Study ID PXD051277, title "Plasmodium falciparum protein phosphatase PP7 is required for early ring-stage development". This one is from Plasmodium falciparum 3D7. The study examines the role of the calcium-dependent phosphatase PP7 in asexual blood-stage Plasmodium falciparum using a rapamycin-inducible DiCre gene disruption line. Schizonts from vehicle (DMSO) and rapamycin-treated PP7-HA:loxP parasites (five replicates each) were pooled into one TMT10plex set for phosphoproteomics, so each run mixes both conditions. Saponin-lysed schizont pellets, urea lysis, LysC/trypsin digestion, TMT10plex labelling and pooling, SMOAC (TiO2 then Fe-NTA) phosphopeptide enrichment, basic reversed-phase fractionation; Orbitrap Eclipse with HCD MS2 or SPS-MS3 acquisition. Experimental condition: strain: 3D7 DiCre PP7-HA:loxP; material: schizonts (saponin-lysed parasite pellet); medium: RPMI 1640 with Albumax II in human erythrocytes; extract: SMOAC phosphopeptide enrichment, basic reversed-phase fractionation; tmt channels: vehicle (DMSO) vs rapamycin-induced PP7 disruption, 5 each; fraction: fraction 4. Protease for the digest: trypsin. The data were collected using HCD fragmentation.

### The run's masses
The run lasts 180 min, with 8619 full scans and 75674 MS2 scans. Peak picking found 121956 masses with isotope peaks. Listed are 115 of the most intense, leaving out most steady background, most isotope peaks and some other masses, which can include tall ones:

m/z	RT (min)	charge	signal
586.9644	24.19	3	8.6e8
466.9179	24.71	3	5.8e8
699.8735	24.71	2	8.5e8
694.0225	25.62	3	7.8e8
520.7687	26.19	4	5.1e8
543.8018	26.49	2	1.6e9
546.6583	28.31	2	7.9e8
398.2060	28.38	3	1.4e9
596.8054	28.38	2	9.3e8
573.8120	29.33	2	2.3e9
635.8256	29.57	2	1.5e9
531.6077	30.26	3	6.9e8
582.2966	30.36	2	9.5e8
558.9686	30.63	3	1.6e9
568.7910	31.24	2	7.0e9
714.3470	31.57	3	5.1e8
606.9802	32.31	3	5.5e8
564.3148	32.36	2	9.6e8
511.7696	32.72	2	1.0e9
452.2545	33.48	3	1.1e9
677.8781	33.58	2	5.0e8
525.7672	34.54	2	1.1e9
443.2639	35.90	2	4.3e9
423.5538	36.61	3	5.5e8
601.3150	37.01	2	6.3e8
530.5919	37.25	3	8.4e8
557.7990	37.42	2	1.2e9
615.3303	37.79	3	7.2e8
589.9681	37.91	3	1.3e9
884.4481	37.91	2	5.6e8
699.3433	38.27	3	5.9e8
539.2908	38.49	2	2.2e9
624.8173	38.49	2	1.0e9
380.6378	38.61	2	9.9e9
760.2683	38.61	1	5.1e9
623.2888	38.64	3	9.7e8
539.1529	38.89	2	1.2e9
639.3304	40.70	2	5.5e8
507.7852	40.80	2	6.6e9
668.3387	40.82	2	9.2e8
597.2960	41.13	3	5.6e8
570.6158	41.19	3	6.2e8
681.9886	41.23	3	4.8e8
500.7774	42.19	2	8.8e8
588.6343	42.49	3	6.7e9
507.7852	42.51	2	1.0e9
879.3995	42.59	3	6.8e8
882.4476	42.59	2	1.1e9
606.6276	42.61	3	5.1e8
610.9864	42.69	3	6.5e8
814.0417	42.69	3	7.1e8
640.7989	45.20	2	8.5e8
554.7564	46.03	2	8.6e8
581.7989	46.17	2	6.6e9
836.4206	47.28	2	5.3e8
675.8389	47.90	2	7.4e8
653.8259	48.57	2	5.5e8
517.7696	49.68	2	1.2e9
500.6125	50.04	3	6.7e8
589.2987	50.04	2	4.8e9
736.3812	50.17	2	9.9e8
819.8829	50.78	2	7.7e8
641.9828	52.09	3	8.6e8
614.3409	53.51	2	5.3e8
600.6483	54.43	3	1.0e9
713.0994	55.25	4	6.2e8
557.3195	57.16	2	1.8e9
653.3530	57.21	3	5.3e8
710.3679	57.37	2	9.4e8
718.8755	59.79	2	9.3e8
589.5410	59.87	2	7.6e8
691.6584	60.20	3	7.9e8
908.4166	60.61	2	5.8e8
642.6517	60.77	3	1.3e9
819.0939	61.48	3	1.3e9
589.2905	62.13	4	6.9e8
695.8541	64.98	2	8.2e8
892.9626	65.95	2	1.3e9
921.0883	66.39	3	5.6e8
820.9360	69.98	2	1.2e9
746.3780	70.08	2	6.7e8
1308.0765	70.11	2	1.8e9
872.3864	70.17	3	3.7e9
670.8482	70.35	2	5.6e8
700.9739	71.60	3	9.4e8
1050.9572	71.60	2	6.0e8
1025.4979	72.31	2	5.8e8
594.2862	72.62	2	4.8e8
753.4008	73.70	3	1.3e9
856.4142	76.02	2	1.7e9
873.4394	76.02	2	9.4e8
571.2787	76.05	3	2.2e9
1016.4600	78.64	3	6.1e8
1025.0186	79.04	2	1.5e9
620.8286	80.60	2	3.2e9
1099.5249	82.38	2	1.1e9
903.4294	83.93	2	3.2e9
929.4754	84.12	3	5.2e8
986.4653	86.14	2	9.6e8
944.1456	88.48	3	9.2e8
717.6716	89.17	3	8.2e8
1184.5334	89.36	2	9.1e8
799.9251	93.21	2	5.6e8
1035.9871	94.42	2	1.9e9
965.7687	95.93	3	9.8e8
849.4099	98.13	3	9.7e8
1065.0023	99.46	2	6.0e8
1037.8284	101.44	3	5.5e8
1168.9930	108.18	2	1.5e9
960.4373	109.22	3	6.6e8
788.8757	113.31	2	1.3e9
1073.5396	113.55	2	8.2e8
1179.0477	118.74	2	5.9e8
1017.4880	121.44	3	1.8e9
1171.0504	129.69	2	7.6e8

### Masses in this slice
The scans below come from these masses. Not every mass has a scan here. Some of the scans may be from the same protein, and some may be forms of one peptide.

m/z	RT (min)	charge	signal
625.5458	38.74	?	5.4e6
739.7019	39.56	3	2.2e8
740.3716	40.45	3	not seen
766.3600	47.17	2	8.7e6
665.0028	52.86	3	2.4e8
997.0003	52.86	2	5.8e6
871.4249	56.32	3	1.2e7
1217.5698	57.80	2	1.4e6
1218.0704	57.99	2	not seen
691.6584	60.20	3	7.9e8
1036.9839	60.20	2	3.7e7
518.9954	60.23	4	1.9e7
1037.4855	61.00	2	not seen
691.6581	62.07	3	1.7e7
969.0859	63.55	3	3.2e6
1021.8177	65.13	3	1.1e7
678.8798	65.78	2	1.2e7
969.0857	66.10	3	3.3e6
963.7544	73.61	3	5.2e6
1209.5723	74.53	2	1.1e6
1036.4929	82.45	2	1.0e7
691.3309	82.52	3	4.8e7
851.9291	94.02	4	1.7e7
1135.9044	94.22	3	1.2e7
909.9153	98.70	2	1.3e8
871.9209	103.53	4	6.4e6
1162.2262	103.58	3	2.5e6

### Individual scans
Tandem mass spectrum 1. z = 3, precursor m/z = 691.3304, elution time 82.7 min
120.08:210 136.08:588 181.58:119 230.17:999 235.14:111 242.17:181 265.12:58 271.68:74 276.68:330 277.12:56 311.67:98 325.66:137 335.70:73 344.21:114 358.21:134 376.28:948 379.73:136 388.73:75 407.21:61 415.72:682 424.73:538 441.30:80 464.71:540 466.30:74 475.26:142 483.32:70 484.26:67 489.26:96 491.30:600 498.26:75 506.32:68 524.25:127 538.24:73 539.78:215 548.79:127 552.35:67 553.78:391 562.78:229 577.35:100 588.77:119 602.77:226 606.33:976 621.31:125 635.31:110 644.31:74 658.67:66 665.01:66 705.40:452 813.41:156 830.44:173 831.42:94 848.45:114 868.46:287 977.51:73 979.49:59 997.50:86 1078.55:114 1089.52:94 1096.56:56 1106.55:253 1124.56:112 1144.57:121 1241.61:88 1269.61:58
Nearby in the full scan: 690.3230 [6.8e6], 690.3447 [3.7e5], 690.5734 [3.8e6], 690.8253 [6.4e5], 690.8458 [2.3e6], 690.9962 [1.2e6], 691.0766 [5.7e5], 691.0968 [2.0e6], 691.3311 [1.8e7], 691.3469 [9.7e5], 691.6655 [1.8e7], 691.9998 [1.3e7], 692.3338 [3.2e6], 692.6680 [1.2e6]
Proposed peptide: (+229.16)-PRS(+79.97)YDFEYVDDK(+229.16) 0.99
From: Uncharacterized protein (PF3D7_1013200, Q8IJR3)
Matched peaks: 120.08 = Imm-F, 136.08 = Imm-Y, 230.17 = tag ion, 242.17 = b2^2+, 276.68 = b3-H3PO4^2+, 277.12 = int. FE, 325.66 = b3^2+, 358.21 = b4-H3PO4^2+, 376.28 = y1, 415.72 = b5-H3PO4^2+, 464.71 = b5^2+, 466.30 = b2-NH3, 483.32 = b2, 489.26 = b6-H3PO4^2+, 491.30 = y2, 538.24 = b6^2+, 552.35 = b3-H3PO4, 553.78 = b7-H3PO4^2+, 602.77 = b7^2+, 606.33 = y3, 635.31 = b8-H3PO4^2+, 658.67 = precursor-H3PO4^3+, 705.40 = y4, 830.44 = b5-H3PO4, 868.46 = y5, 977.51 = b6-H3PO4, 979.49 = y6-H2O, 997.50 = y6, 1106.55 = b7-H3PO4, 1144.57 = y7, 1269.61 = b8-H3PO4

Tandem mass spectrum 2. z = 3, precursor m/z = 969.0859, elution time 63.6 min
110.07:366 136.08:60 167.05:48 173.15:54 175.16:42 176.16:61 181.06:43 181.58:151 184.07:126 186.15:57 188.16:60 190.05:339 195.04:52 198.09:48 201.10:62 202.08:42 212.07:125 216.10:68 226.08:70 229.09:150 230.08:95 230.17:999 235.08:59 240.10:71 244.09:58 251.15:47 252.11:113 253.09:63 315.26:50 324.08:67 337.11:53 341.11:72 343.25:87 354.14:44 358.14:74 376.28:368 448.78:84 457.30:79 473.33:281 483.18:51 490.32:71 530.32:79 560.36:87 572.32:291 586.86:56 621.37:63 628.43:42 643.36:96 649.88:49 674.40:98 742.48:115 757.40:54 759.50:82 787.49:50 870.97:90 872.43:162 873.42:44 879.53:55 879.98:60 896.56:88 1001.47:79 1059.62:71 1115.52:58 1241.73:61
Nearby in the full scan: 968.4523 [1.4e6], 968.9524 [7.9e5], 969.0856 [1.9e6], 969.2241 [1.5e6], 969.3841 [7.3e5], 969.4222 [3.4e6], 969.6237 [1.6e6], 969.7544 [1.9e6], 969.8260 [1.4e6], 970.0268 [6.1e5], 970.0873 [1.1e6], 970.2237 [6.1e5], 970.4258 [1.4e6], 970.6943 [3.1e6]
Proposed peptide: (+42.01)-M(+15.99)NNENTMNNDDNTS(+79.97)LYHNLRK(+229.16) 0.85; alternatively other 0.15
From: Uncharacterized protein (PF3D7_1013200, Q8IJR3)
Matched peaks: 110.07 = Imm-H, 136.08 = Imm-Y, 190.05 = b1, 230.17 = tag ion, 240.10 = b2-CH4SO, 354.14 = b3-CH4SO, 358.14 = int. NNE, 376.28 = y1, 448.78 = y5^2+, 483.18 = b4-CH4SO, 530.32 = y6^2+, 586.86 = y7^2+, 621.37 = y8-H3PO4^2+, 628.43 = y3-NH3, 742.48 = y4-NH3, 759.50 = y4, 879.53 = y5-NH3, 896.56 = y5, 1059.62 = y6, 1241.73 = y8-H3PO4

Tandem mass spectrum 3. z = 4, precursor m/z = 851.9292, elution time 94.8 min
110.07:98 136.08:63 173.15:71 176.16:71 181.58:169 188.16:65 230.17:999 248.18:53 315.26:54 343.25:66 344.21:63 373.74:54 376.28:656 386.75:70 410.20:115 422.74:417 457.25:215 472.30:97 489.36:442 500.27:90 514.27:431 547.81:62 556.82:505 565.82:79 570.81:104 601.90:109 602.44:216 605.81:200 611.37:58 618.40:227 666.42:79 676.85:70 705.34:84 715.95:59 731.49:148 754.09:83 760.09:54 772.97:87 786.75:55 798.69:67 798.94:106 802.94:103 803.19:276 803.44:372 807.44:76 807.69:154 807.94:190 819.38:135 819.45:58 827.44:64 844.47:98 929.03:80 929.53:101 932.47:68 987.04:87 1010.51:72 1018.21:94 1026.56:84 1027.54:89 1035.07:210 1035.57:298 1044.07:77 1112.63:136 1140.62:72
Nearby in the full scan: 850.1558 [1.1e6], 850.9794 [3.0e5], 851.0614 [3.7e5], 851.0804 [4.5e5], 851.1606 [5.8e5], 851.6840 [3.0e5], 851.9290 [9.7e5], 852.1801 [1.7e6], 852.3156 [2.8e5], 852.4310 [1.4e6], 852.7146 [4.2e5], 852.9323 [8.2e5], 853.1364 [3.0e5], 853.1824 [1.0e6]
Proposed peptide: (+229.16)-IERTDS(+79.97)NIPDS(+79.97)NENVENK(+229.16)IEIK(+229.16) 0.99
From: Uncharacterized protein (PF3D7_1013200, Q8IJR3)
Matched peaks: 230.17 = tag ion, 315.26 = a1, 343.25 = b1, 376.28 = y1, 422.74 = b5^2+, 457.25 = b6-H3PO4^2+, 472.30 = b2, 489.36 = y2, 514.27 = b7-H3PO4^2+, 570.81 = b8-H3PO4^2+, 601.90 = y6^2+, 611.37 = b3-NH3, 618.40 = y3, 666.42 = y7^2+, 676.85 = b10-H3PO4^2+, 715.95 = y8^2+, 731.49 = y4, 772.97 = y9^2+, 827.44 = precursor-H3PO4^4+, 844.47 = b5, 929.03 = y12-H3PO4^2+, 929.53 = y12-H3PO4^2+ isotope, 1027.54 = b7-H3PO4, 1035.07 = y14-H3PO4^2+, 1035.57 = y14-H3PO4^2+ isotope

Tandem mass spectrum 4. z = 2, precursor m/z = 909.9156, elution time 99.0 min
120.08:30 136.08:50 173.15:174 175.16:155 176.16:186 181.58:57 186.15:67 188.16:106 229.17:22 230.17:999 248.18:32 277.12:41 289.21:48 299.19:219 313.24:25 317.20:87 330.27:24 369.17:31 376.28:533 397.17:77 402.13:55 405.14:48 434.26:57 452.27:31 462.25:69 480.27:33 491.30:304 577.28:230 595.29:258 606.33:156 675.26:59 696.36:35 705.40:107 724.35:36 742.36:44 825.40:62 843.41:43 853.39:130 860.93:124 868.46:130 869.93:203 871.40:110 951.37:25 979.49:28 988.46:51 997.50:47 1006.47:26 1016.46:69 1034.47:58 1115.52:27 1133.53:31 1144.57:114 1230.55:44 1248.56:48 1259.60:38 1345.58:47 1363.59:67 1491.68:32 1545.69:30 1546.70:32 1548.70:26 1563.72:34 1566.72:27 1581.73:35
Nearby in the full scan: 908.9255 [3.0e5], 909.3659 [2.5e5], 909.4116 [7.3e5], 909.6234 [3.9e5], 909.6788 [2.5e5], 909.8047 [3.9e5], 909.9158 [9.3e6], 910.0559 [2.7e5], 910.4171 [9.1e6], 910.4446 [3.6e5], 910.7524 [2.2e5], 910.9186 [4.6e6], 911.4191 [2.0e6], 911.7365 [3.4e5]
Compared with scan 1, the neutral mass is about 253.15 Da lighter. Shared peaks include scan 1's y1, y2, y3, y4, y5, y6 and y7.
Proposed peptide: (+229.16)-S(+79.97)YDFEYVDDK(+229.16) 0.99
From: Uncharacterized protein (PF3D7_1013200, Q8IJR3)
Matched peaks: 120.08 = Imm-F, 136.08 = Imm-Y, 230.17 = tag ion, 277.12 = int. FE, 369.17 = a1, 376.28 = y1, 397.17 = b1, 462.25 = b2-H3PO4, 491.30 = y2, 577.28 = b3-H3PO4, 606.33 = y3, 675.26 = b3, 705.40 = y4, 724.35 = b4-H3PO4, 853.39 = b5-H3PO4, 860.93 = precursor-H3PO4^2+, 868.46 = y5, 951.37 = b5, 979.49 = y6-H2O, 997.50 = y6, 1016.46 = b6-H3PO4, 1115.52 = b7-H3PO4, 1144.57 = y7, 1230.55 = b8-H3PO4, 1259.60 = y8, 1345.58 = b9-H3PO4

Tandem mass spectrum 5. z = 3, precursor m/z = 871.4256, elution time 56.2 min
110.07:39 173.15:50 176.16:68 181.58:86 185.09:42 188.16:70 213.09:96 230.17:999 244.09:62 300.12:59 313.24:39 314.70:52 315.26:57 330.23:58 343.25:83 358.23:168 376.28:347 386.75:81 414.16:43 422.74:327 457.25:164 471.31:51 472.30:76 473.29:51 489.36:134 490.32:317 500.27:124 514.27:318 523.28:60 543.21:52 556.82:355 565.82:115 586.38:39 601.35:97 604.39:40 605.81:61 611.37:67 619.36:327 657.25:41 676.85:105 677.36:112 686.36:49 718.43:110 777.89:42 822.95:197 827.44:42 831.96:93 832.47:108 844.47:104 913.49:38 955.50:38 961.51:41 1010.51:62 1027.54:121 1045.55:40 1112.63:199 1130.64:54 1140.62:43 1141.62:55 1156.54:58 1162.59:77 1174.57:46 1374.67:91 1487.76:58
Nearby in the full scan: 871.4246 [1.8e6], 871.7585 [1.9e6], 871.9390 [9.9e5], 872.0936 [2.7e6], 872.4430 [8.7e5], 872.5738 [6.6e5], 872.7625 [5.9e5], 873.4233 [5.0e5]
Relative to scan 3, the neutral mass is about 792.43 Da lighter. The peaks in common include scan 3's b1, b2, b5, b5^2+ and y1.
Proposed peptide: (+229.16)-IERTDS(+79.97)NIPDSNENVENK(+229.16) 0.99
From: Uncharacterized protein (PF3D7_1013200, Q8IJR3)
Matched peaks: 185.09 = int. PD-CO, 213.09 = int. PD, 230.17 = tag ion, 244.09 = int. NE, 300.12 = int. PDS, 314.70 = b3^2+, 315.26 = a1, 343.25 = b1, 376.28 = y1, 414.16 = int. PDSN, 422.74 = b5^2+, 457.25 = b6-H3PO4^2+, 472.30 = b2, 473.29 = y2-NH3, 490.32 = y2, 514.27 = b7-H3PO4^2+, 543.21 = int. PDSNE, 601.35 = y3-H2O, 611.37 = b3-NH3, 619.36 = y3, 657.25 = int. PDSNEN, 676.85 = b10-H3PO4^2+, 677.36 = b10-H3PO4^2+ isotope, 718.43 = y4, 827.44 = b5-NH3, 832.47 = y5, 844.47 = b5, 913.49 = b6-H3PO4, 961.51 = y6, 1027.54 = b7-H3PO4, 1140.62 = b8-H3PO4, 1141.62 = b8-H3PO4 isotope, 1162.59 = y8, 1374.67 = y10, 1487.76 = y11

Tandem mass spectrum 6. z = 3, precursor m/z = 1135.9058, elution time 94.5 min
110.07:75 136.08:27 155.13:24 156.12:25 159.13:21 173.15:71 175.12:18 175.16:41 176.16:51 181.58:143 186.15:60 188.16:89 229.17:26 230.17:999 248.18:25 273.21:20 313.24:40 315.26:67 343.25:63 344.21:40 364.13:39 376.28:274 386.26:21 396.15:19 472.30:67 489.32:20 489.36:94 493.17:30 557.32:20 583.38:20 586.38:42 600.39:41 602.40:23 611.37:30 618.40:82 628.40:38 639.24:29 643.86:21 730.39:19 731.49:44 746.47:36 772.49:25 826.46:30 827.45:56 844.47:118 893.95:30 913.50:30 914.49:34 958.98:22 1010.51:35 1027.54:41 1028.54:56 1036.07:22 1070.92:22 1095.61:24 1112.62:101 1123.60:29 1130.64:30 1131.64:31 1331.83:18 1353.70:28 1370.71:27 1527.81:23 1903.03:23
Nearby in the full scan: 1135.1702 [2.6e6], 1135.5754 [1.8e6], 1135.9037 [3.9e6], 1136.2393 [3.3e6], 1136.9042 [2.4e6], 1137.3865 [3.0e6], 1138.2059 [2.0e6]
Proposed peptide: (+229.16)-IERTDS(+79.97)NIPDS(+79.97)NENVENK(+229.16)IEIK(+229.16) as its M+1 isotope 0.95
From: Uncharacterized protein (PF3D7_1013200, Q8IJR3)
Matched peaks: 230.17 = tag ion, 315.26 = a1, 343.25 = b1, 376.28 = y1, 472.30 = b2, 489.36 = y2, 493.17 = int. IPDS(+79.97), 600.39 = y3-H2O, 611.37 = b3-NH3, 618.40 = y3, 628.40 = b3, 731.49 = y4, 826.46 = b5-H2O, 827.45 = b5-NH3, 844.47 = b5, 913.50 = b6-H3PO4, 914.49 = b6-H3PO4 isotope, 1027.54 = b7-H3PO4, 1028.54 = b7-H3PO4 isotope, 1331.83 = y7

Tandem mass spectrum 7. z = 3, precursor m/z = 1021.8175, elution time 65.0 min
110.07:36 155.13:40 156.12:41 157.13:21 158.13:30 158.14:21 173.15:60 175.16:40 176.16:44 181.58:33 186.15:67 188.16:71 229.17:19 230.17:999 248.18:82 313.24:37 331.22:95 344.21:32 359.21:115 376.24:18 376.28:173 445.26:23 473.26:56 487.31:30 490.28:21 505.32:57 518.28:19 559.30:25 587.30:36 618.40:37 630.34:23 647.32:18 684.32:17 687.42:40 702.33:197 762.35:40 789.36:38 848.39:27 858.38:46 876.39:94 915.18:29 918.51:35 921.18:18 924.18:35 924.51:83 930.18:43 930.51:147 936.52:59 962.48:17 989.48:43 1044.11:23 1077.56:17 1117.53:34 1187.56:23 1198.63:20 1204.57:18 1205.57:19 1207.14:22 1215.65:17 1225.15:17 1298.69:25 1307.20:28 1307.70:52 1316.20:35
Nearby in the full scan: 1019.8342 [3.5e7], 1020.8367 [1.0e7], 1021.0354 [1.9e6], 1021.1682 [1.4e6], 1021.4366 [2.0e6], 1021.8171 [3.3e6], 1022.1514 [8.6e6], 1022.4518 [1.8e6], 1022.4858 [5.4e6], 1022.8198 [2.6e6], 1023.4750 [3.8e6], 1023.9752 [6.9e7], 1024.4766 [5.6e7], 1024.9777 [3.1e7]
Proposed peptide: (+229.16)-ENNDSSIQSIRS(+79.97)NS(+79.97)K(+229.16)S(+79.97)IEK(+229.16) 0.80; alternatively (+229.16)-ENNDSSIQS(+79.97)IRS(+79.97)NSK(+229.16)S(+79.97)IEK(+229.16) 0.05; alternatively (+229.16)-ENNDSSIQS(+79.97)IRSNS(+79.97)K(+229.16)S(+79.97)IEK(+229.16) 0.05
From: Coronin (PF3D7_1251200, Q8I4S2)
Matched peaks (first sequence): 230.17 = tag ion, 331.22 = a1, 344.21 = y4-H3PO4^2+, 359.21 = b1, 376.28 = y1, 445.26 = a2, 473.26 = b2, 487.31 = y2-H2O, 505.32 = y2, 559.30 = a3, 587.30 = b3, 618.40 = y3, 684.32 = b4-H2O, 687.42 = y4-H3PO4, 702.33 = b4, 789.36 = b5, 848.39 = a6, 858.38 = b6-H2O, 876.39 = b6, 989.48 = b7, 1117.53 = b8, 1204.57 = b9, 1205.57 = b9 isotope

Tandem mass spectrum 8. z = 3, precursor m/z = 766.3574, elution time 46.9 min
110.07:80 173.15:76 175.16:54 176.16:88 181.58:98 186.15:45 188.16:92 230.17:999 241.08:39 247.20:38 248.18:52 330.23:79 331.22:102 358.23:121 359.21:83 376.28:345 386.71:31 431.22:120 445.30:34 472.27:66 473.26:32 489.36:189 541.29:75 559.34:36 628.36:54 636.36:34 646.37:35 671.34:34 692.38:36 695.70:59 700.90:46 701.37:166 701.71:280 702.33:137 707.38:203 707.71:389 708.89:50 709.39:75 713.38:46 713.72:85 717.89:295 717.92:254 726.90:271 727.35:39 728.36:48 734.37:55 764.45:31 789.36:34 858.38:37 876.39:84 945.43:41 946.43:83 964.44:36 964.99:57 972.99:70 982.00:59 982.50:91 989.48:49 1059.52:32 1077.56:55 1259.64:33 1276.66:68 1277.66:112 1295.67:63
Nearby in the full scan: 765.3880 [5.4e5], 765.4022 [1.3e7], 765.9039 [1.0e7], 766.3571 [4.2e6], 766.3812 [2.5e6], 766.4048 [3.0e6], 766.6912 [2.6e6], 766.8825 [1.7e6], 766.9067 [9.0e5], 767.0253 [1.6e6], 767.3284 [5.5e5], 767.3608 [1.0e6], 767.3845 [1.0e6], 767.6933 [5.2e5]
Proposed peptide: (+229.16)-ENNDSSIQS(+79.97)IRSNS(+79.97)K(+229.16) 0.80; alternatively (+229.16)-ENNDSSIQS(+79.97)IRS(+79.97)NSK(+229.16) 0.10; alternatively (+229.16)-ENNDSSIQSIRS(+79.97)NS(+79.97)K(+229.16) 0.05
From: Coronin (PF3D7_1251200, Q8I4S2)
Matched peaks (first sequence): 230.17 = tag ion, 331.22 = a1, 359.21 = b1, 376.28 = y1, 445.30 = y2-H3PO4, 473.26 = b2, 559.34 = y3-H3PO4, 646.37 = y4-H3PO4, 702.33 = b4, 789.36 = b5, 858.38 = b6-H2O, 876.39 = b6, 989.48 = b7

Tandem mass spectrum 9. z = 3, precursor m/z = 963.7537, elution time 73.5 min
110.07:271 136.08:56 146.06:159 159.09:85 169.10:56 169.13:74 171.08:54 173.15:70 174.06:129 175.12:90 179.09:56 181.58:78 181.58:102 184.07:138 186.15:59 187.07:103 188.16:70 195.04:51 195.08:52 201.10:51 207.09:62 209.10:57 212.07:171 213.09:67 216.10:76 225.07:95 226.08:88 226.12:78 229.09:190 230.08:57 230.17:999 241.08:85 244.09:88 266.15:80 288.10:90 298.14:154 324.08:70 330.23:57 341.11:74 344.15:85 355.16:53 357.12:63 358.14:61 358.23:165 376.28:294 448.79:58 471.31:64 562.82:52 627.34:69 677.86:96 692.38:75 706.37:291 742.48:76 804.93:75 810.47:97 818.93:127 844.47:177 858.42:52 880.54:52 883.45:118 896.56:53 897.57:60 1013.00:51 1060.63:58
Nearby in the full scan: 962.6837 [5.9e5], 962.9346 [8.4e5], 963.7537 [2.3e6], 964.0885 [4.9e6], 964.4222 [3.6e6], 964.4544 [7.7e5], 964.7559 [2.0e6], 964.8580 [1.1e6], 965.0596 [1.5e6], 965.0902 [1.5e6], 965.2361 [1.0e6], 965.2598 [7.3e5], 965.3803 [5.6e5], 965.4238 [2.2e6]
Proposed peptide: (+42.01)-MNNENTMNNDDNTSLY(+79.97)HNLRK(+229.16) 0.35; alternatively (+42.01)-MNNENT(+79.97)MNNDDNTSLYHNLRK(+229.16) 0.10; alternatively (+42.01)-MNNENTMNNDDNTS(+79.97)LYHNLRK(+229.16) 0.10; alternatively (+42.01)-MNNENTMNNDDNT(+79.97)SLYHNLRK(+229.16) 0.05; alternatively other 0.40
From: Uncharacterized protein (PF3D7_1013200, Q8IJR3), if the peptide is right
Matched peaks (first sequence): 110.07 = Imm-H, 136.08 = Imm-Y, 146.06 = a1, 174.06 = b1, 230.17 = tag ion, 288.10 = b2, 376.28 = y1, 448.79 = y5^2+, 742.48 = y4-NH3, 896.56 = y5, 897.57 = y5 isotope

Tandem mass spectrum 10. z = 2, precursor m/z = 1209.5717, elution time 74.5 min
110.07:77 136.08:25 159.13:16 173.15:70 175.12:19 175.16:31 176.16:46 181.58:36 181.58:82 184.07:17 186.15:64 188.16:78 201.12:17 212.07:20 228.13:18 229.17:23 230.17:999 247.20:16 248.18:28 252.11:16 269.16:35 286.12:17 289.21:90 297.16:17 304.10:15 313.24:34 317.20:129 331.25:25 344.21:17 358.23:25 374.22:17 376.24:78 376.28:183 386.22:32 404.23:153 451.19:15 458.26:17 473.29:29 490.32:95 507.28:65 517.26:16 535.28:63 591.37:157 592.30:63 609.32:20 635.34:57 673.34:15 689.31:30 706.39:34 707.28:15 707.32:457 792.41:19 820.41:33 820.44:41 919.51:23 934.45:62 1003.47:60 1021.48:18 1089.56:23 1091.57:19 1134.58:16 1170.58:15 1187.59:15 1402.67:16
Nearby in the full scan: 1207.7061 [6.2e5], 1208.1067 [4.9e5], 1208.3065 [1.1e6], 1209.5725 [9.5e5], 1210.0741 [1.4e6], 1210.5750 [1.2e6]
Proposed peptide: (+229.16)-SSMGDINS(+79.97)INGNVNDTNK(+229.16) 0.99
From: Uncharacterized protein (PF3D7_1013200, Q8IJR3)
Matched peaks: 228.13 = int. IN, 230.17 = tag ion, 286.12 = int. NGN, 289.21 = a1, 304.10 = int. MGD, 317.20 = b1, 376.24 = a2, 376.28 = y1, 386.22 = b2-H2O, 404.23 = b2, 473.29 = y2-NH3, 490.32 = y2, 507.28 = a3, 517.26 = b3-H2O, 535.28 = b3, 591.37 = y3, 592.30 = b4, 689.31 = b5-H2O, 706.39 = y4, 707.32 = b5, 792.41 = a6, 820.41 = b6, 820.44 = y5, 919.51 = y6, 934.45 = b7, 1003.47 = b8-H3PO4, 1187.59 = y9-NH3

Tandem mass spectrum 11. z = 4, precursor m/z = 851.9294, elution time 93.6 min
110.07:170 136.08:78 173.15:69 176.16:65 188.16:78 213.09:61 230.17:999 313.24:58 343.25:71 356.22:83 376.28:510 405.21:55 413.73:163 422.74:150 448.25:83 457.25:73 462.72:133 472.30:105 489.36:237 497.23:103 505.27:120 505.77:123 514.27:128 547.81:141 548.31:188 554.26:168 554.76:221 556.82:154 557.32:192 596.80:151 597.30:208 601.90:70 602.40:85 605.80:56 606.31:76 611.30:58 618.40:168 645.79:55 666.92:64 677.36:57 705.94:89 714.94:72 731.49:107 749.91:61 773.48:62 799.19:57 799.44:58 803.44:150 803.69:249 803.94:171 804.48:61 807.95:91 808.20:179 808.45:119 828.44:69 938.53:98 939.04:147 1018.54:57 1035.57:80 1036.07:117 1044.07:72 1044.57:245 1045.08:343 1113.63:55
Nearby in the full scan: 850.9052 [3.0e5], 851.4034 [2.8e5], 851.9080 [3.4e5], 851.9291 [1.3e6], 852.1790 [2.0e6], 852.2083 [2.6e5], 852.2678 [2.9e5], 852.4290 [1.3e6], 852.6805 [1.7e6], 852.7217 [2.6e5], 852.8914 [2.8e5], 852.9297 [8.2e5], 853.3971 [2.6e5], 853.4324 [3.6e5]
Same precursor as scan 3. A modification may sit on another residue here, which would move the fragments between the two sites. Shared peaks include scan 3's b1, b2, y1, y2, y3, y4 and y6^2+.
Proposed peptide: (+229.16)-IERT(+79.97)DS(+79.97)NIPDSNENVENK(+229.16)IEIK(+229.16) 0.90; alternatively (+229.16)-IERT(+79.97)DSNIPDS(+79.97)NENVENK(+229.16)IEIK(+229.16) 0.10
From: Uncharacterized protein (PF3D7_1013200, Q8IJR3)
Matched peaks (first sequence): 230.17 = tag ion, 343.25 = b1, 356.22 = b4-H3PO4^2+, 376.28 = y1, 405.21 = b4^2+, 413.73 = b5-H3PO4^2+, 462.72 = b5^2+, 472.30 = b2, 489.36 = y2, 497.23 = b6-H3PO4^2+, 554.26 = b7-H3PO4^2+, 554.76 = b7-H3PO4^2+ isotope, 601.90 = y6^2+, 602.40 = y6^2+ isotope, 618.40 = y3, 731.49 = y4, 1035.57 = y14-NH3^2+, 1036.07 = y14-NH3^2+ isotope, 1044.07 = y14^2+

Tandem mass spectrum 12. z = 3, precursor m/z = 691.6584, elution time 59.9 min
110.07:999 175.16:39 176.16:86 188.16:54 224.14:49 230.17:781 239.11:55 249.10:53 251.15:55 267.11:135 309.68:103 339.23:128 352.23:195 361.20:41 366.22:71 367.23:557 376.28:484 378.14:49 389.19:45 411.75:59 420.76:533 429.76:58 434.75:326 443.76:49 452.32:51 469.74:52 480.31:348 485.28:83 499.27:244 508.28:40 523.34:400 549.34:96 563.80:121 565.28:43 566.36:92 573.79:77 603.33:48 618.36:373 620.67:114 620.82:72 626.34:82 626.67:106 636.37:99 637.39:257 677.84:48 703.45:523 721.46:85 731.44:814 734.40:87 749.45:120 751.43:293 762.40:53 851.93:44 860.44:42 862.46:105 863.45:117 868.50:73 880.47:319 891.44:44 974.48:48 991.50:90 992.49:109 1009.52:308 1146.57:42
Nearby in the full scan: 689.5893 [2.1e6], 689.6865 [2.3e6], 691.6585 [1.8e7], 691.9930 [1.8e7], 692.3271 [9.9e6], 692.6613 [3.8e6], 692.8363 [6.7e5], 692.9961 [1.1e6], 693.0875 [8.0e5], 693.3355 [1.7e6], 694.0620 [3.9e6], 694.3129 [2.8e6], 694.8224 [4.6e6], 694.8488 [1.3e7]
Proposed peptide: (+229.16)-HIS(+79.97)S(+79.97)IHEENNFK(+229.16) 0.99
From: Coronin (PF3D7_1251200, Q8I4S2)
Matched peaks: 110.07 = Imm-H, 230.17 = tag ion, 239.11 = int. HE-CO, 249.10 = int. HE-H2O, 251.15 = int. IH, 267.11 = int. HE, 339.23 = a1, 367.23 = b1, 376.28 = y1, 452.32 = a2, 480.31 = b2, 523.34 = y2, 549.34 = b3-H3PO4, 565.28 = y7-NH3^2+, 573.79 = y7^2+, 637.39 = y3, 734.40 = y4-NH3, 751.43 = y4, 862.46 = y5-H2O, 863.45 = y5-NH3, 880.47 = y5, 991.50 = y6-H2O, 992.49 = y6-NH3, 1009.52 = y6, 1146.57 = y7

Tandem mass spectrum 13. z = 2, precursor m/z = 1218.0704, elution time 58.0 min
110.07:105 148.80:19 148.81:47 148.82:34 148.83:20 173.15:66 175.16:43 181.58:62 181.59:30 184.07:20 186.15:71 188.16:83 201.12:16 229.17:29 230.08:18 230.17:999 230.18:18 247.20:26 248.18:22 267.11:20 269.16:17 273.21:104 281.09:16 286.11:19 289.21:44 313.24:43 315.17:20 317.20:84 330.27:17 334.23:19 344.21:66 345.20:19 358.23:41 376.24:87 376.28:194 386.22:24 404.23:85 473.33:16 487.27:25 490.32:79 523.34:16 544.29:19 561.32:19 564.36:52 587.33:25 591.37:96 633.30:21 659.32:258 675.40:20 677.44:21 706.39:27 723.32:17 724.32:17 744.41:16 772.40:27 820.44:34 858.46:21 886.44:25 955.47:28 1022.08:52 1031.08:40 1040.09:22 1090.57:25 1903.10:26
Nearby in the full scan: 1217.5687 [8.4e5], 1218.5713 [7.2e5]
Proposed peptide: (+229.16)-SSM(+15.99)GDINS(+79.97)INGNVNDTNK(+229.16) as its M+1 isotope 0.95
From: Uncharacterized protein (PF3D7_1013200, Q8IJR3)
Matched peaks: 230.17 = tag ion, 286.11 = int. NGN, 289.21 = a1, 317.20 = b1, 376.24 = a2, 376.28 = y1, 386.22 = b2-H2O, 404.23 = b2, 487.27 = b3-CH4SO, 490.32 = y2, 544.29 = b4-CH4SO, 591.37 = y3, 659.32 = b5-CH4SO, 706.39 = y4, 723.32 = b5, 724.32 = b5 isotope, 772.40 = b6-CH4SO, 820.44 = y5, 886.44 = b7-CH4SO, 1090.57 = y8

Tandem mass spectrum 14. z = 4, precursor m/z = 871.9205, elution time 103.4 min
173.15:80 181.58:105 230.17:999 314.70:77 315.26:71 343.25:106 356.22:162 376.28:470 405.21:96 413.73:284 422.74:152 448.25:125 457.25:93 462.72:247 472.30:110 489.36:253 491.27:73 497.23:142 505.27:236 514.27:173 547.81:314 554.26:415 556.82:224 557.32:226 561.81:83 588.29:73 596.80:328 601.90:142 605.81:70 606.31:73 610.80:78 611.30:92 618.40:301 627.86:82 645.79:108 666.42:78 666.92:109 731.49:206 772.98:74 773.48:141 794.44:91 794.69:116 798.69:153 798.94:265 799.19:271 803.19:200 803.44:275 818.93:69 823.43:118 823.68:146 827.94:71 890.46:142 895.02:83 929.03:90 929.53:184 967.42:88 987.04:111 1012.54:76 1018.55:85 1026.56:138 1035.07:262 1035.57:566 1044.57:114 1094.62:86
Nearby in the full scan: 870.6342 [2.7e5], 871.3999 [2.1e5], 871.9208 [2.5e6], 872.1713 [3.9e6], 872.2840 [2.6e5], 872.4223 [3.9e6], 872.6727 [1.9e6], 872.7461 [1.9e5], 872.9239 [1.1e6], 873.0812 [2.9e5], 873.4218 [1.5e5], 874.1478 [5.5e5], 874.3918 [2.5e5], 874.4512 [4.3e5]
Against scan 11, the neutral mass is about 79.96 Da heavier. Shared peaks include that scan's b2, b4^2+, b5^2+, y1, y2, y3, y4 and y6^2+.
Proposed peptide: (+229.16)-IERT(+79.97)DS(+79.97)NIPDS(+79.97)NENVENK(+229.16)IEIK(+229.16) 0.99
From: Uncharacterized protein (PF3D7_1013200, Q8IJR3)
Matched peaks: 230.17 = tag ion, 314.70 = b3^2+, 315.26 = a1, 343.25 = b1, 356.22 = b4-H3PO4^2+, 376.28 = y1, 405.21 = b4^2+, 413.73 = b5-H3PO4^2+, 462.72 = b5^2+, 472.30 = b2, 489.36 = y2, 497.23 = b6-H3PO4^2+, 554.26 = b7-H3PO4^2+, 601.90 = y6^2+, 610.80 = b8-H3PO4^2+, 611.30 = b8-H3PO4^2+ isotope, 618.40 = y3, 666.42 = y7^2+, 666.92 = y7^2+ isotope, 731.49 = y4, 772.98 = y9^2+, 929.03 = y12-H3PO4^2+, 929.53 = y12-H3PO4^2+ isotope, 1035.07 = y14-H3PO4^2+, 1035.57 = y14-H3PO4^2+ isotope

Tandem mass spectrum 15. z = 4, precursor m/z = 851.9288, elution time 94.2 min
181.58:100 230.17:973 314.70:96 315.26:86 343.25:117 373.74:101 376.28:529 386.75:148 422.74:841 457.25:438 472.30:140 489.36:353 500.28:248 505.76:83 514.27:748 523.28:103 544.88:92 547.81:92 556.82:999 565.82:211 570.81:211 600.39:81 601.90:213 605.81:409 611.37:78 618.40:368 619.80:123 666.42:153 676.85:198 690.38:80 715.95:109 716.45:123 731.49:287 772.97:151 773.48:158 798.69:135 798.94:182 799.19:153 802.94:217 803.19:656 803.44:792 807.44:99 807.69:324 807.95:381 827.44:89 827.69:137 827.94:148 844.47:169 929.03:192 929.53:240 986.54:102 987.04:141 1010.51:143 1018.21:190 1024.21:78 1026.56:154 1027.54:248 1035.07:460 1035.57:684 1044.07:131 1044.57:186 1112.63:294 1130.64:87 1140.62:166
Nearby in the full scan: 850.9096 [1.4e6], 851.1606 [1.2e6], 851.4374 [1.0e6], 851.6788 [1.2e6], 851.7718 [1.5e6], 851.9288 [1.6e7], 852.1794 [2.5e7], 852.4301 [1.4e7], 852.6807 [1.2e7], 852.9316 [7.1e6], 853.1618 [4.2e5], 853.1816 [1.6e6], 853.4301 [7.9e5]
The same precursor as scan 3. Recurring here: scan 3's y1, y2, y3, y4, y6^2+, y7^2+, y8^2+ and y9^2+.
Proposed peptide: (+229.16)-IERTDS(+79.97)NIPDS(+79.97)NENVENK(+229.16)IEIK(+229.16) 0.99
From: Uncharacterized protein (PF3D7_1013200, Q8IJR3)
Matched peaks: 230.17 = tag ion, 314.70 = b3^2+, 315.26 = a1, 343.25 = b1, 376.28 = y1, 422.74 = b5^2+, 457.25 = b6-H3PO4^2+, 472.30 = b2, 489.36 = y2, 514.27 = b7-H3PO4^2+, 544.88 = y5^2+, 570.81 = b8-H3PO4^2+, 600.39 = y3-H2O, 601.90 = y6^2+, 611.37 = b3-NH3, 618.40 = y3, 619.80 = b8^2+, 666.42 = y7^2+, 676.85 = b10-H3PO4^2+, 715.95 = y8^2+, 716.45 = y8^2+ isotope, 731.49 = y4, 772.97 = y9^2+, 773.48 = y9^2+ isotope, 827.44 = precursor-H3PO4^4+, 827.69 = precursor-H3PO4^4+ isotope, 827.94 = precursor-H3PO4^4+ 2nd isotope, 844.47 = b5, 929.03 = y12-H3PO4^2+, 929.53 = y12-H3PO4^2+ isotope, 986.54 = y13-H3PO4^2+, 987.04 = y13-H3PO4^2+ isotope, 1027.54 = b7-H3PO4, 1035.07 = y14-H3PO4^2+, 1035.57 = y14-H3PO4^2+ isotope

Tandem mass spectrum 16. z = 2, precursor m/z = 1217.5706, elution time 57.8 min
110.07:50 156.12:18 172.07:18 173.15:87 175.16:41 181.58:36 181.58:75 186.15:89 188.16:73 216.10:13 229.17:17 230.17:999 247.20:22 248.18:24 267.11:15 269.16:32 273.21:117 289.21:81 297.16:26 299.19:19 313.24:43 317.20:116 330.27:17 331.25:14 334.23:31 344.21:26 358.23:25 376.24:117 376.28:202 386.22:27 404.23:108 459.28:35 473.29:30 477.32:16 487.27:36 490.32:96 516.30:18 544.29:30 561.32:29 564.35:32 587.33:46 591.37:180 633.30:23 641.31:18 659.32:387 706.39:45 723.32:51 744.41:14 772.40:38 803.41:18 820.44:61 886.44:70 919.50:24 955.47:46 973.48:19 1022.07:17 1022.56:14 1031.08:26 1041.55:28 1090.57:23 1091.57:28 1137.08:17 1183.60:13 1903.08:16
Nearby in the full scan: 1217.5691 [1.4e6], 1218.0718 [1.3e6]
Relative to scan 10, this peptide measures about 16.00 Da heavier. Shared peaks include that scan's b1, b2, y1, y2, y3, y4, y5 and y6. Moved by the same mass: that scan's b5 to 723.32.
Proposed peptide: (+229.16)-SSM(+15.99)GDINS(+79.97)INGNVNDTNK(+229.16) 0.99
From: Uncharacterized protein (PF3D7_1013200, Q8IJR3)
Matched peaks: 230.17 = tag ion, 289.21 = a1, 317.20 = b1, 376.24 = a2, 376.28 = y1, 386.22 = b2-H2O, 404.23 = b2, 473.29 = y2-NH3, 487.27 = b3-CH4SO, 490.32 = y2, 544.29 = b4-CH4SO, 591.37 = y3, 659.32 = b5-CH4SO, 706.39 = y4, 723.32 = b5, 772.40 = b6-CH4SO, 803.41 = y5-NH3, 820.44 = y5, 886.44 = b7-CH4SO, 919.50 = y6, 1090.57 = y8, 1091.57 = y8 isotope

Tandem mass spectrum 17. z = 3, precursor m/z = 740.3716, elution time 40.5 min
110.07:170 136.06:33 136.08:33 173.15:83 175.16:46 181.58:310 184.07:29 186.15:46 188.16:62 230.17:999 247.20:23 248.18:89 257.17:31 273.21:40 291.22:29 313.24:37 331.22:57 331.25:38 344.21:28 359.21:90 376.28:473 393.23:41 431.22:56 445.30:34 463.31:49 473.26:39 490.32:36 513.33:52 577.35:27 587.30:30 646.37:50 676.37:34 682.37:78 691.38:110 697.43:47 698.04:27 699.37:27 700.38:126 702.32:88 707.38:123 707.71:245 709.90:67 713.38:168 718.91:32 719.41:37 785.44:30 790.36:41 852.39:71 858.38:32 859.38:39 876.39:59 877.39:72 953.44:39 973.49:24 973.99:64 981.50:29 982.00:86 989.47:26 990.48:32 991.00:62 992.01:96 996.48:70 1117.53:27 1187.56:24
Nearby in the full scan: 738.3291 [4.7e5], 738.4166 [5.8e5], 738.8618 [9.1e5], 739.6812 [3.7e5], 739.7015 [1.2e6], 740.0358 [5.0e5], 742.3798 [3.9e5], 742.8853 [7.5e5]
Proposed peptide: (+229.16)-ENNDSSIQSIRS(+79.97)NSK(+229.16) as its M+2 isotope 0.80; alternatively (+229.16)-ENNDSSIQS(+79.97)IRSNSK(+229.16) as its M+2 isotope 0.15
From: Coronin (PF3D7_1251200, Q8I4S2)
Matched peaks (first sequence): 230.17 = tag ion, 331.22 = a1, 359.21 = b1, 376.28 = y1, 445.30 = y2-H2O, 463.31 = y2, 473.26 = b2, 577.35 = y3, 587.30 = b3, 646.37 = y4-H3PO4, 702.32 = b4, 858.38 = b6-H2O, 859.38 = b6-H2O isotope, 876.39 = b6, 877.39 = b6 isotope, 989.47 = b7, 990.48 = b7 isotope, 1117.53 = b8

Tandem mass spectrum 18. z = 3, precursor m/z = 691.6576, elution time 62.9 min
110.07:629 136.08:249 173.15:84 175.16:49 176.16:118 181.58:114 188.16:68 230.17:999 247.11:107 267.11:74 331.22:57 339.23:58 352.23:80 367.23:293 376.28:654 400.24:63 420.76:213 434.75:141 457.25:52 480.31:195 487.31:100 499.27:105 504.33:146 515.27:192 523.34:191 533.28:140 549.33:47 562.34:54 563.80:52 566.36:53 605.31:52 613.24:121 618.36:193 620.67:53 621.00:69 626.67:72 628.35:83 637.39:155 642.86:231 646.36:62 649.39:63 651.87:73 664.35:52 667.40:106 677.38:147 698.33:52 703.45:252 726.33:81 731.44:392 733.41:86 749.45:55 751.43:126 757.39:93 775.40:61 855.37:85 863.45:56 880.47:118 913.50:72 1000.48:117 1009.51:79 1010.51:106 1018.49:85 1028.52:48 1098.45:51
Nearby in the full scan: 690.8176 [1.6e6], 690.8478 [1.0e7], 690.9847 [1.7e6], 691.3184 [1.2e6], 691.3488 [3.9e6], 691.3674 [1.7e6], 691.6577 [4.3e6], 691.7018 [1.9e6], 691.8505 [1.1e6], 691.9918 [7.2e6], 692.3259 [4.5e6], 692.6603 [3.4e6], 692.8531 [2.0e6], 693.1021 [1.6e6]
Same precursor as scan 12, but 3 min later. The peaks in common include scan 12's b1, b2, y1, y2, y3, y4, y5 and y6.
Proposed peptide: (+229.16)-HIS(+79.97)S(+79.97)IHEENNFK(+229.16) 0.99
From: Coronin (PF3D7_1251200, Q8I4S2)
Matched peaks: 110.07 = Imm-H, 230.17 = tag ion, 339.23 = a1, 367.23 = b1, 376.28 = y1, 480.31 = b2, 523.34 = y2, 549.33 = b3-H3PO4, 637.39 = y3, 751.43 = y4, 863.45 = y5-NH3, 880.47 = y5, 1009.51 = y6

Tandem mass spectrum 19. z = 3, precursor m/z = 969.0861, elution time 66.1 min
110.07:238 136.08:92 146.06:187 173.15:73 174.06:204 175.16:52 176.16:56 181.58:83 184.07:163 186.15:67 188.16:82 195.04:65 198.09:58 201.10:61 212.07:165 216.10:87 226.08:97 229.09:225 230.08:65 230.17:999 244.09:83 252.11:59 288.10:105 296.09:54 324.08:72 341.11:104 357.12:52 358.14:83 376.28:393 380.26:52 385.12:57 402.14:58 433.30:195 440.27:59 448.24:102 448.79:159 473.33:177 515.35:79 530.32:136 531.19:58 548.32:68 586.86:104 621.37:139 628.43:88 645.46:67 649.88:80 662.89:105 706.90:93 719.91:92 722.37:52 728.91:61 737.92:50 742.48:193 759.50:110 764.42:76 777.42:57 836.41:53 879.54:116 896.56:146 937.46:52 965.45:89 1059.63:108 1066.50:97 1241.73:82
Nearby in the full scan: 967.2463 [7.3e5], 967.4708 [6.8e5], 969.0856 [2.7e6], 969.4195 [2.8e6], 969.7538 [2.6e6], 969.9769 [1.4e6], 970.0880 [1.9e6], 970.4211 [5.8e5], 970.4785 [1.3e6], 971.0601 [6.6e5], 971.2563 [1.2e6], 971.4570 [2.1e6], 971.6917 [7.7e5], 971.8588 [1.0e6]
Same precursor as scan 2, but 2 min later. A modification may sit on another residue here, which would move the fragments between the two sites. Shared peaks include scan 2's y1, y4, y5, y5^2+, y6, y6^2+ and y7^2+.
Proposed peptide: (+42.01)-MNNENTM(+15.99)NNDDNTS(+79.97)LYHNLRK(+229.16) 0.98
From: Uncharacterized protein (PF3D7_1013200, Q8IJR3)
Matched peaks: 110.07 = Imm-H, 136.08 = Imm-Y, 146.06 = a1, 174.06 = b1, 198.09 = int. NT-H2O, 201.10 = int. NN-CO, 216.10 = int. NT, 226.08 = int. NE-H2O, 229.09 = int. NN, 230.08 = int. ND, 230.17 = tag ion, 244.09 = int. NE, 252.11 = int. HN, 288.10 = b2, 358.14 = int. NNE, 376.28 = y1, 380.26 = y4^2+, 385.12 = b3-NH3, 402.14 = b3, 440.27 = y5-NH3^2+, 448.79 = y5^2+, 515.35 = y2-NH3, 530.32 = y6^2+, 531.19 = b4, 586.86 = y7^2+, 621.37 = y8-H3PO4^2+, 628.43 = y3-NH3, 645.46 = y3, 728.91 = y10-H3PO4^2+, 742.48 = y4-NH3, 759.50 = y4, 879.54 = y5-NH3, 896.56 = y5, 1059.63 = y6, 1241.73 = y8-H3PO4

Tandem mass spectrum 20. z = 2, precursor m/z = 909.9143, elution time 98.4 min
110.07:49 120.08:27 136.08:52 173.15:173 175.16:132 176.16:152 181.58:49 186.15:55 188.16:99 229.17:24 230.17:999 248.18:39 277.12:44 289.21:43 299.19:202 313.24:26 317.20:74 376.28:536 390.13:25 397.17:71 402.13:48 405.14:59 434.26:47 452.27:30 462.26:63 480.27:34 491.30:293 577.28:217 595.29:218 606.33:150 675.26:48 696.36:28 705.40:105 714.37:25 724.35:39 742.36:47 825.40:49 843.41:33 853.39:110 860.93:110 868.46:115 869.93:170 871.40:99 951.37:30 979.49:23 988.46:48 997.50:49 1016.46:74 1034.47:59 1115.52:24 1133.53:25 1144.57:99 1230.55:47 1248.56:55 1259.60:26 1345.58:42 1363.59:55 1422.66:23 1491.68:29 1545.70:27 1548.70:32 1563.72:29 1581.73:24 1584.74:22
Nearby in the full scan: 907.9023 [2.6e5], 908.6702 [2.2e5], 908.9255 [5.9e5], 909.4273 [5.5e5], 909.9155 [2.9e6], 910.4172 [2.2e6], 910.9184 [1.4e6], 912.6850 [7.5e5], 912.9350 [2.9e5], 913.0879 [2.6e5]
The same precursor as scan 4. Recurring here: scan 4's y1, y2, y3, y4, y5, y6, y7 and y8.
Proposed peptide: (+229.16)-S(+79.97)YDFEYVDDK(+229.16) 0.99
From: Uncharacterized protein (PF3D7_1013200, Q8IJR3)
Matched peaks: 120.08 = Imm-F, 136.08 = Imm-Y, 230.17 = tag ion, 277.12 = int. FE, 376.28 = y1, 397.17 = b1, 462.26 = b2-H3PO4, 491.30 = y2, 577.28 = b3-H3PO4, 606.33 = y3, 675.26 = b3, 705.40 = y4, 724.35 = b4-H3PO4, 853.39 = b5-H3PO4, 860.93 = precursor-H3PO4^2+, 868.46 = y5, 951.37 = b5, 979.49 = y6-H2O, 997.50 = y6, 1016.46 = b6-H3PO4, 1115.52 = b7-H3PO4, 1144.57 = y7, 1230.55 = b8-H3PO4, 1259.60 = y8, 1345.58 = b9-H3PO4, 1422.66 = y9

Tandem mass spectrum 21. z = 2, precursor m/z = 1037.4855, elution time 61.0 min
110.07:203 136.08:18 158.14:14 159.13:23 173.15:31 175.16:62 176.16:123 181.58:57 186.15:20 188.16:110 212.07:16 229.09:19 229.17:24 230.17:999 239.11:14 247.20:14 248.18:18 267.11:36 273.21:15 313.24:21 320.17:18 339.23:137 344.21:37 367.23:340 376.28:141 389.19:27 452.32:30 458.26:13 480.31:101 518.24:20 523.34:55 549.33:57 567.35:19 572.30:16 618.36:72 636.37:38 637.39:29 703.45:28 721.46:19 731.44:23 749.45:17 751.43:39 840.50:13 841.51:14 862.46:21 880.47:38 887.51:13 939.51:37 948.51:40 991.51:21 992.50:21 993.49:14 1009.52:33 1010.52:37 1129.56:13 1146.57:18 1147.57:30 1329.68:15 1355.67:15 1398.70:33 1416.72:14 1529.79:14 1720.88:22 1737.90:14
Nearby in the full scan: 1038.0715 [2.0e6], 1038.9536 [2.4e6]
Proposed peptide: (+229.16)-HIS(+79.97)S(+79.97)IHEENNFK(+229.16) as its M+1 isotope 0.99
From: Coronin (PF3D7_1251200, Q8I4S2)
Matched peaks: 110.07 = Imm-H, 230.17 = tag ion, 339.23 = a1, 367.23 = b1, 376.28 = y1, 452.32 = a2, 480.31 = b2, 523.34 = y2, 549.33 = b3-H3PO4, 637.39 = y3, 751.43 = y4, 862.46 = y5-H2O, 880.47 = y5, 991.51 = y6-H2O, 992.50 = y6-H2O isotope, 1009.52 = y6, 1010.52 = y6 isotope, 1129.56 = y7-NH3, 1146.57 = y7, 1147.57 = y7 isotope

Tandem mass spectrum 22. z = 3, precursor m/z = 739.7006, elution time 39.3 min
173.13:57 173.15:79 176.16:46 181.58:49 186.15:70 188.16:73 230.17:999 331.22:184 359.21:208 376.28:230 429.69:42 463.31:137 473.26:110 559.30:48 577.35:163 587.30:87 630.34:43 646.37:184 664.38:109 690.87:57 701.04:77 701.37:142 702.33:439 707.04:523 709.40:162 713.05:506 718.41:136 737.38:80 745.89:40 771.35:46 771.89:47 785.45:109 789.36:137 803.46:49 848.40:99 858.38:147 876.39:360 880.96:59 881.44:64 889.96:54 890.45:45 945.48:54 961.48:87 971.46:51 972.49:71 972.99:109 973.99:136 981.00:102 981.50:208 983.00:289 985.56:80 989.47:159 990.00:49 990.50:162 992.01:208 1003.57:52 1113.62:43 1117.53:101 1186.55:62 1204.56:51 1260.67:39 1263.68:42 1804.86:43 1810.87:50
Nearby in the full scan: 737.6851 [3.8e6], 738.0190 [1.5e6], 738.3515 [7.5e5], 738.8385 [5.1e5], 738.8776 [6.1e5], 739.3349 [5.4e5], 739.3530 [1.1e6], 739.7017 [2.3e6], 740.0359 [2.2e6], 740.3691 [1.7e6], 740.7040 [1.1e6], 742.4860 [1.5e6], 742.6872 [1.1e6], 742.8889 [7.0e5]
Proposed peptide: (+229.16)-ENNDSSIQSIRS(+79.97)NSK(+229.16) 0.55; alternatively (+229.16)-ENNDSSIQS(+79.97)IRSNSK(+229.16) 0.45
From: Coronin (PF3D7_1251200, Q8I4S2)
Matched peaks (first sequence): 230.17 = tag ion, 331.22 = a1, 359.21 = b1, 376.28 = y1, 463.31 = y2, 473.26 = b2, 559.30 = a3, 577.35 = y3, 587.30 = b3, 646.37 = y4-H3PO4, 702.33 = b4, 707.04 = precursor-H3PO4^3+, 709.40 = y11-H3PO4^2+, 737.38 = b11^2+, 771.35 = b5-H2O, 771.89 = b12-H3PO4^2+, 789.36 = b5, 848.40 = a6, 858.38 = b6-H2O, 876.39 = b6, 880.96 = y14-H3PO4^2+, 961.48 = a7, 971.46 = b7-H2O, 989.47 = b7, 1117.53 = b8, 1186.55 = b9-H2O, 1204.56 = b9

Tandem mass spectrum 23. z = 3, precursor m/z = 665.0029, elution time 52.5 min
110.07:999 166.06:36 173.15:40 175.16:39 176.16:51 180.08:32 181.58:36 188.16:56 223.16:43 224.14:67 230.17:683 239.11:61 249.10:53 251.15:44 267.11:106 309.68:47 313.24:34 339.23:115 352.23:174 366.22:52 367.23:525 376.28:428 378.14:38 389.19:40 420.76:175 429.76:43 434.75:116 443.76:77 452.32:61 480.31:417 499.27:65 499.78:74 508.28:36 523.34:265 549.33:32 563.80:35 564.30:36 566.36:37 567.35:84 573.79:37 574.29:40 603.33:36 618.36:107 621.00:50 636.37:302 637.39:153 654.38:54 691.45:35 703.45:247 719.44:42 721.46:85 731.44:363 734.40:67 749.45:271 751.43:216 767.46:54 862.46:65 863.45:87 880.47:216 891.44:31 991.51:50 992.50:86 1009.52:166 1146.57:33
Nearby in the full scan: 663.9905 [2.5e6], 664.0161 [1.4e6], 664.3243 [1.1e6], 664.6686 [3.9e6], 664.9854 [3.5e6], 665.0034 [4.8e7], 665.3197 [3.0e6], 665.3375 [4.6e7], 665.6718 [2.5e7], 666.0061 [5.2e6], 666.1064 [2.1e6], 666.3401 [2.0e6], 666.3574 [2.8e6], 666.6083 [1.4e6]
Relative to scan 18, the neutral mass is about 79.96 Da lighter. Shared peaks include that scan's b1, b2, y1, y2, y3, y4, y5 and y6.
Proposed peptide: (+229.16)-HISS(+79.97)IHEENNFK(+229.16) 0.98
From: Coronin (PF3D7_1251200, Q8I4S2)
Matched peaks: 110.07 = Imm-H, 223.16 = int. IH-CO, 230.17 = tag ion, 239.11 = int. HE-CO, 249.10 = int. HE-H2O, 251.15 = int. IH, 267.11 = int. HE, 339.23 = a1, 367.23 = b1, 376.28 = y1, 443.76 = b6-H3PO4^2+, 452.32 = a2, 480.31 = b2, 508.28 = b7-H3PO4^2+, 523.34 = y2, 549.33 = b3-H2O, 567.35 = b3, 573.79 = y7^2+, 574.29 = y7^2+ isotope, 636.37 = b4-H3PO4, 637.39 = y3, 734.40 = y4-NH3, 749.45 = b5-H3PO4, 751.43 = y4, 862.46 = y5-H2O, 863.45 = y5-NH3, 880.47 = y5, 991.51 = y6-H2O, 992.50 = y6-NH3, 1009.52 = y6, 1146.57 = y7

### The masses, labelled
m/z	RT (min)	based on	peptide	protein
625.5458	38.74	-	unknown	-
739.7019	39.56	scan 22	(+229.16)-ENNDSSIQSIRS(+79.97)NSK(+229.16) (site uncertain)	Coronin (Q8I4S2)
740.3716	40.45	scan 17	(+229.16)-ENNDSSIQSIRS(+79.97)NSK(+229.16) as its M+2 isotope (site uncertain)	Coronin (Q8I4S2)
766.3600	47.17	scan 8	(+229.16)-ENNDSSIQS(+79.97)IRSNS(+79.97)K(+229.16) (site uncertain)	Coronin (Q8I4S2)
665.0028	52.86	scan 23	(+229.16)-HISS(+79.97)IHEENNFK(+229.16)	Coronin (Q8I4S2)
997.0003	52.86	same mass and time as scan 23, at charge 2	(+229.16)-HISS(+79.97)IHEENNFK(+229.16)	Coronin (Q8I4S2)
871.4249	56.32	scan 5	(+229.16)-IERTDS(+79.97)NIPDSNENVENK(+229.16)	Uncharacterized protein (Q8IJR3)
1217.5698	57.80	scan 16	(+229.16)-SSM(+15.99)GDINS(+79.97)INGNVNDTNK(+229.16)	Uncharacterized protein (Q8IJR3)
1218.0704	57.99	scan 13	(+229.16)-SSM(+15.99)GDINS(+79.97)INGNVNDTNK(+229.16) as its M+1 isotope	Uncharacterized protein (Q8IJR3)
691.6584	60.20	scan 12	(+229.16)-HIS(+79.97)S(+79.97)IHEENNFK(+229.16)	Coronin (Q8I4S2)
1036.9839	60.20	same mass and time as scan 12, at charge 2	(+229.16)-HIS(+79.97)S(+79.97)IHEENNFK(+229.16)	Coronin (Q8I4S2)
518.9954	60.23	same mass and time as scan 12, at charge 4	(+229.16)-HIS(+79.97)S(+79.97)IHEENNFK(+229.16)	Coronin (Q8I4S2)
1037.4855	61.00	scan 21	(+229.16)-HIS(+79.97)S(+79.97)IHEENNFK(+229.16) as its M+1 isotope	Coronin (Q8I4S2)
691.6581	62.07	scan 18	(+229.16)-HIS(+79.97)S(+79.97)IHEENNFK(+229.16)	Coronin (Q8I4S2)
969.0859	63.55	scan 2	(+42.01)-M(+15.99)NNENTMNNDDNTS(+79.97)LYHNLRK(+229.16)	Uncharacterized protein (Q8IJR3)
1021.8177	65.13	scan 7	(+229.16)-ENNDSSIQSIRS(+79.97)NS(+79.97)K(+229.16)S(+79.97)IEK(+229.16) (site uncertain)	Coronin (Q8I4S2)
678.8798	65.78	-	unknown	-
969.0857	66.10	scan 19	(+42.01)-MNNENTM(+15.99)NNDDNTS(+79.97)LYHNLRK(+229.16)	Uncharacterized protein (Q8IJR3)
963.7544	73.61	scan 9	(+42.01)-MNNENTMNNDDNTSLY(+79.97)HNLRK(+229.16) (only a guess)	Uncharacterized protein (Q8IJR3), if the peptide is right
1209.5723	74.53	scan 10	(+229.16)-SSMGDINS(+79.97)INGNVNDTNK(+229.16)	Uncharacterized protein (Q8IJR3)
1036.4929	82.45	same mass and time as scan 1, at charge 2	(+229.16)-PRS(+79.97)YDFEYVDDK(+229.16)	Uncharacterized protein (Q8IJR3)
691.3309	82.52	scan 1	(+229.16)-PRS(+79.97)YDFEYVDDK(+229.16)	Uncharacterized protein (Q8IJR3)
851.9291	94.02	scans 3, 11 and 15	(+229.16)-IERTDS(+79.97)NIPDS(+79.97)NENVENK(+229.16)IEIK(+229.16)	Uncharacterized protein (Q8IJR3)
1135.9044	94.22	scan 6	(+229.16)-IERTDS(+79.97)NIPDS(+79.97)NENVENK(+229.16)IEIK(+229.16) as its M+1 isotope	Uncharacterized protein (Q8IJR3)
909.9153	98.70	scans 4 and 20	(+229.16)-S(+79.97)YDFEYVDDK(+229.16)	Uncharacterized protein (Q8IJR3)
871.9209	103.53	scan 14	(+229.16)-IERT(+79.97)DS(+79.97)NIPDS(+79.97)NENVENK(+229.16)IEIK(+229.16)	Uncharacterized protein (Q8IJR3)
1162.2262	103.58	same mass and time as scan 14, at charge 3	(+229.16)-IERT(+79.97)DS(+79.97)NIPDS(+79.97)NENVENK(+229.16)IEIK(+229.16)	Uncharacterized protein (Q8IJR3)

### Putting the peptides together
- Scans 1, 2, 3, 4, 5, 6, 10, 11, 13, 14, 15, 16, 19 and 20: 6 peptides of Uncharacterized protein (PF3D7_1013200, Q8IJR3). These scans cover residues 1-21, 25-36, 52-69 and 77-98 of its 1064 residues. Scan 9 may belong here too.
- Scans 7, 8, 12, 17, 18, 21, 22 and 23: 3 peptides of Coronin (PF3D7_1251200, Q8I4S2). These scans cover residues 525-543 and 568-579 of its 602 residues.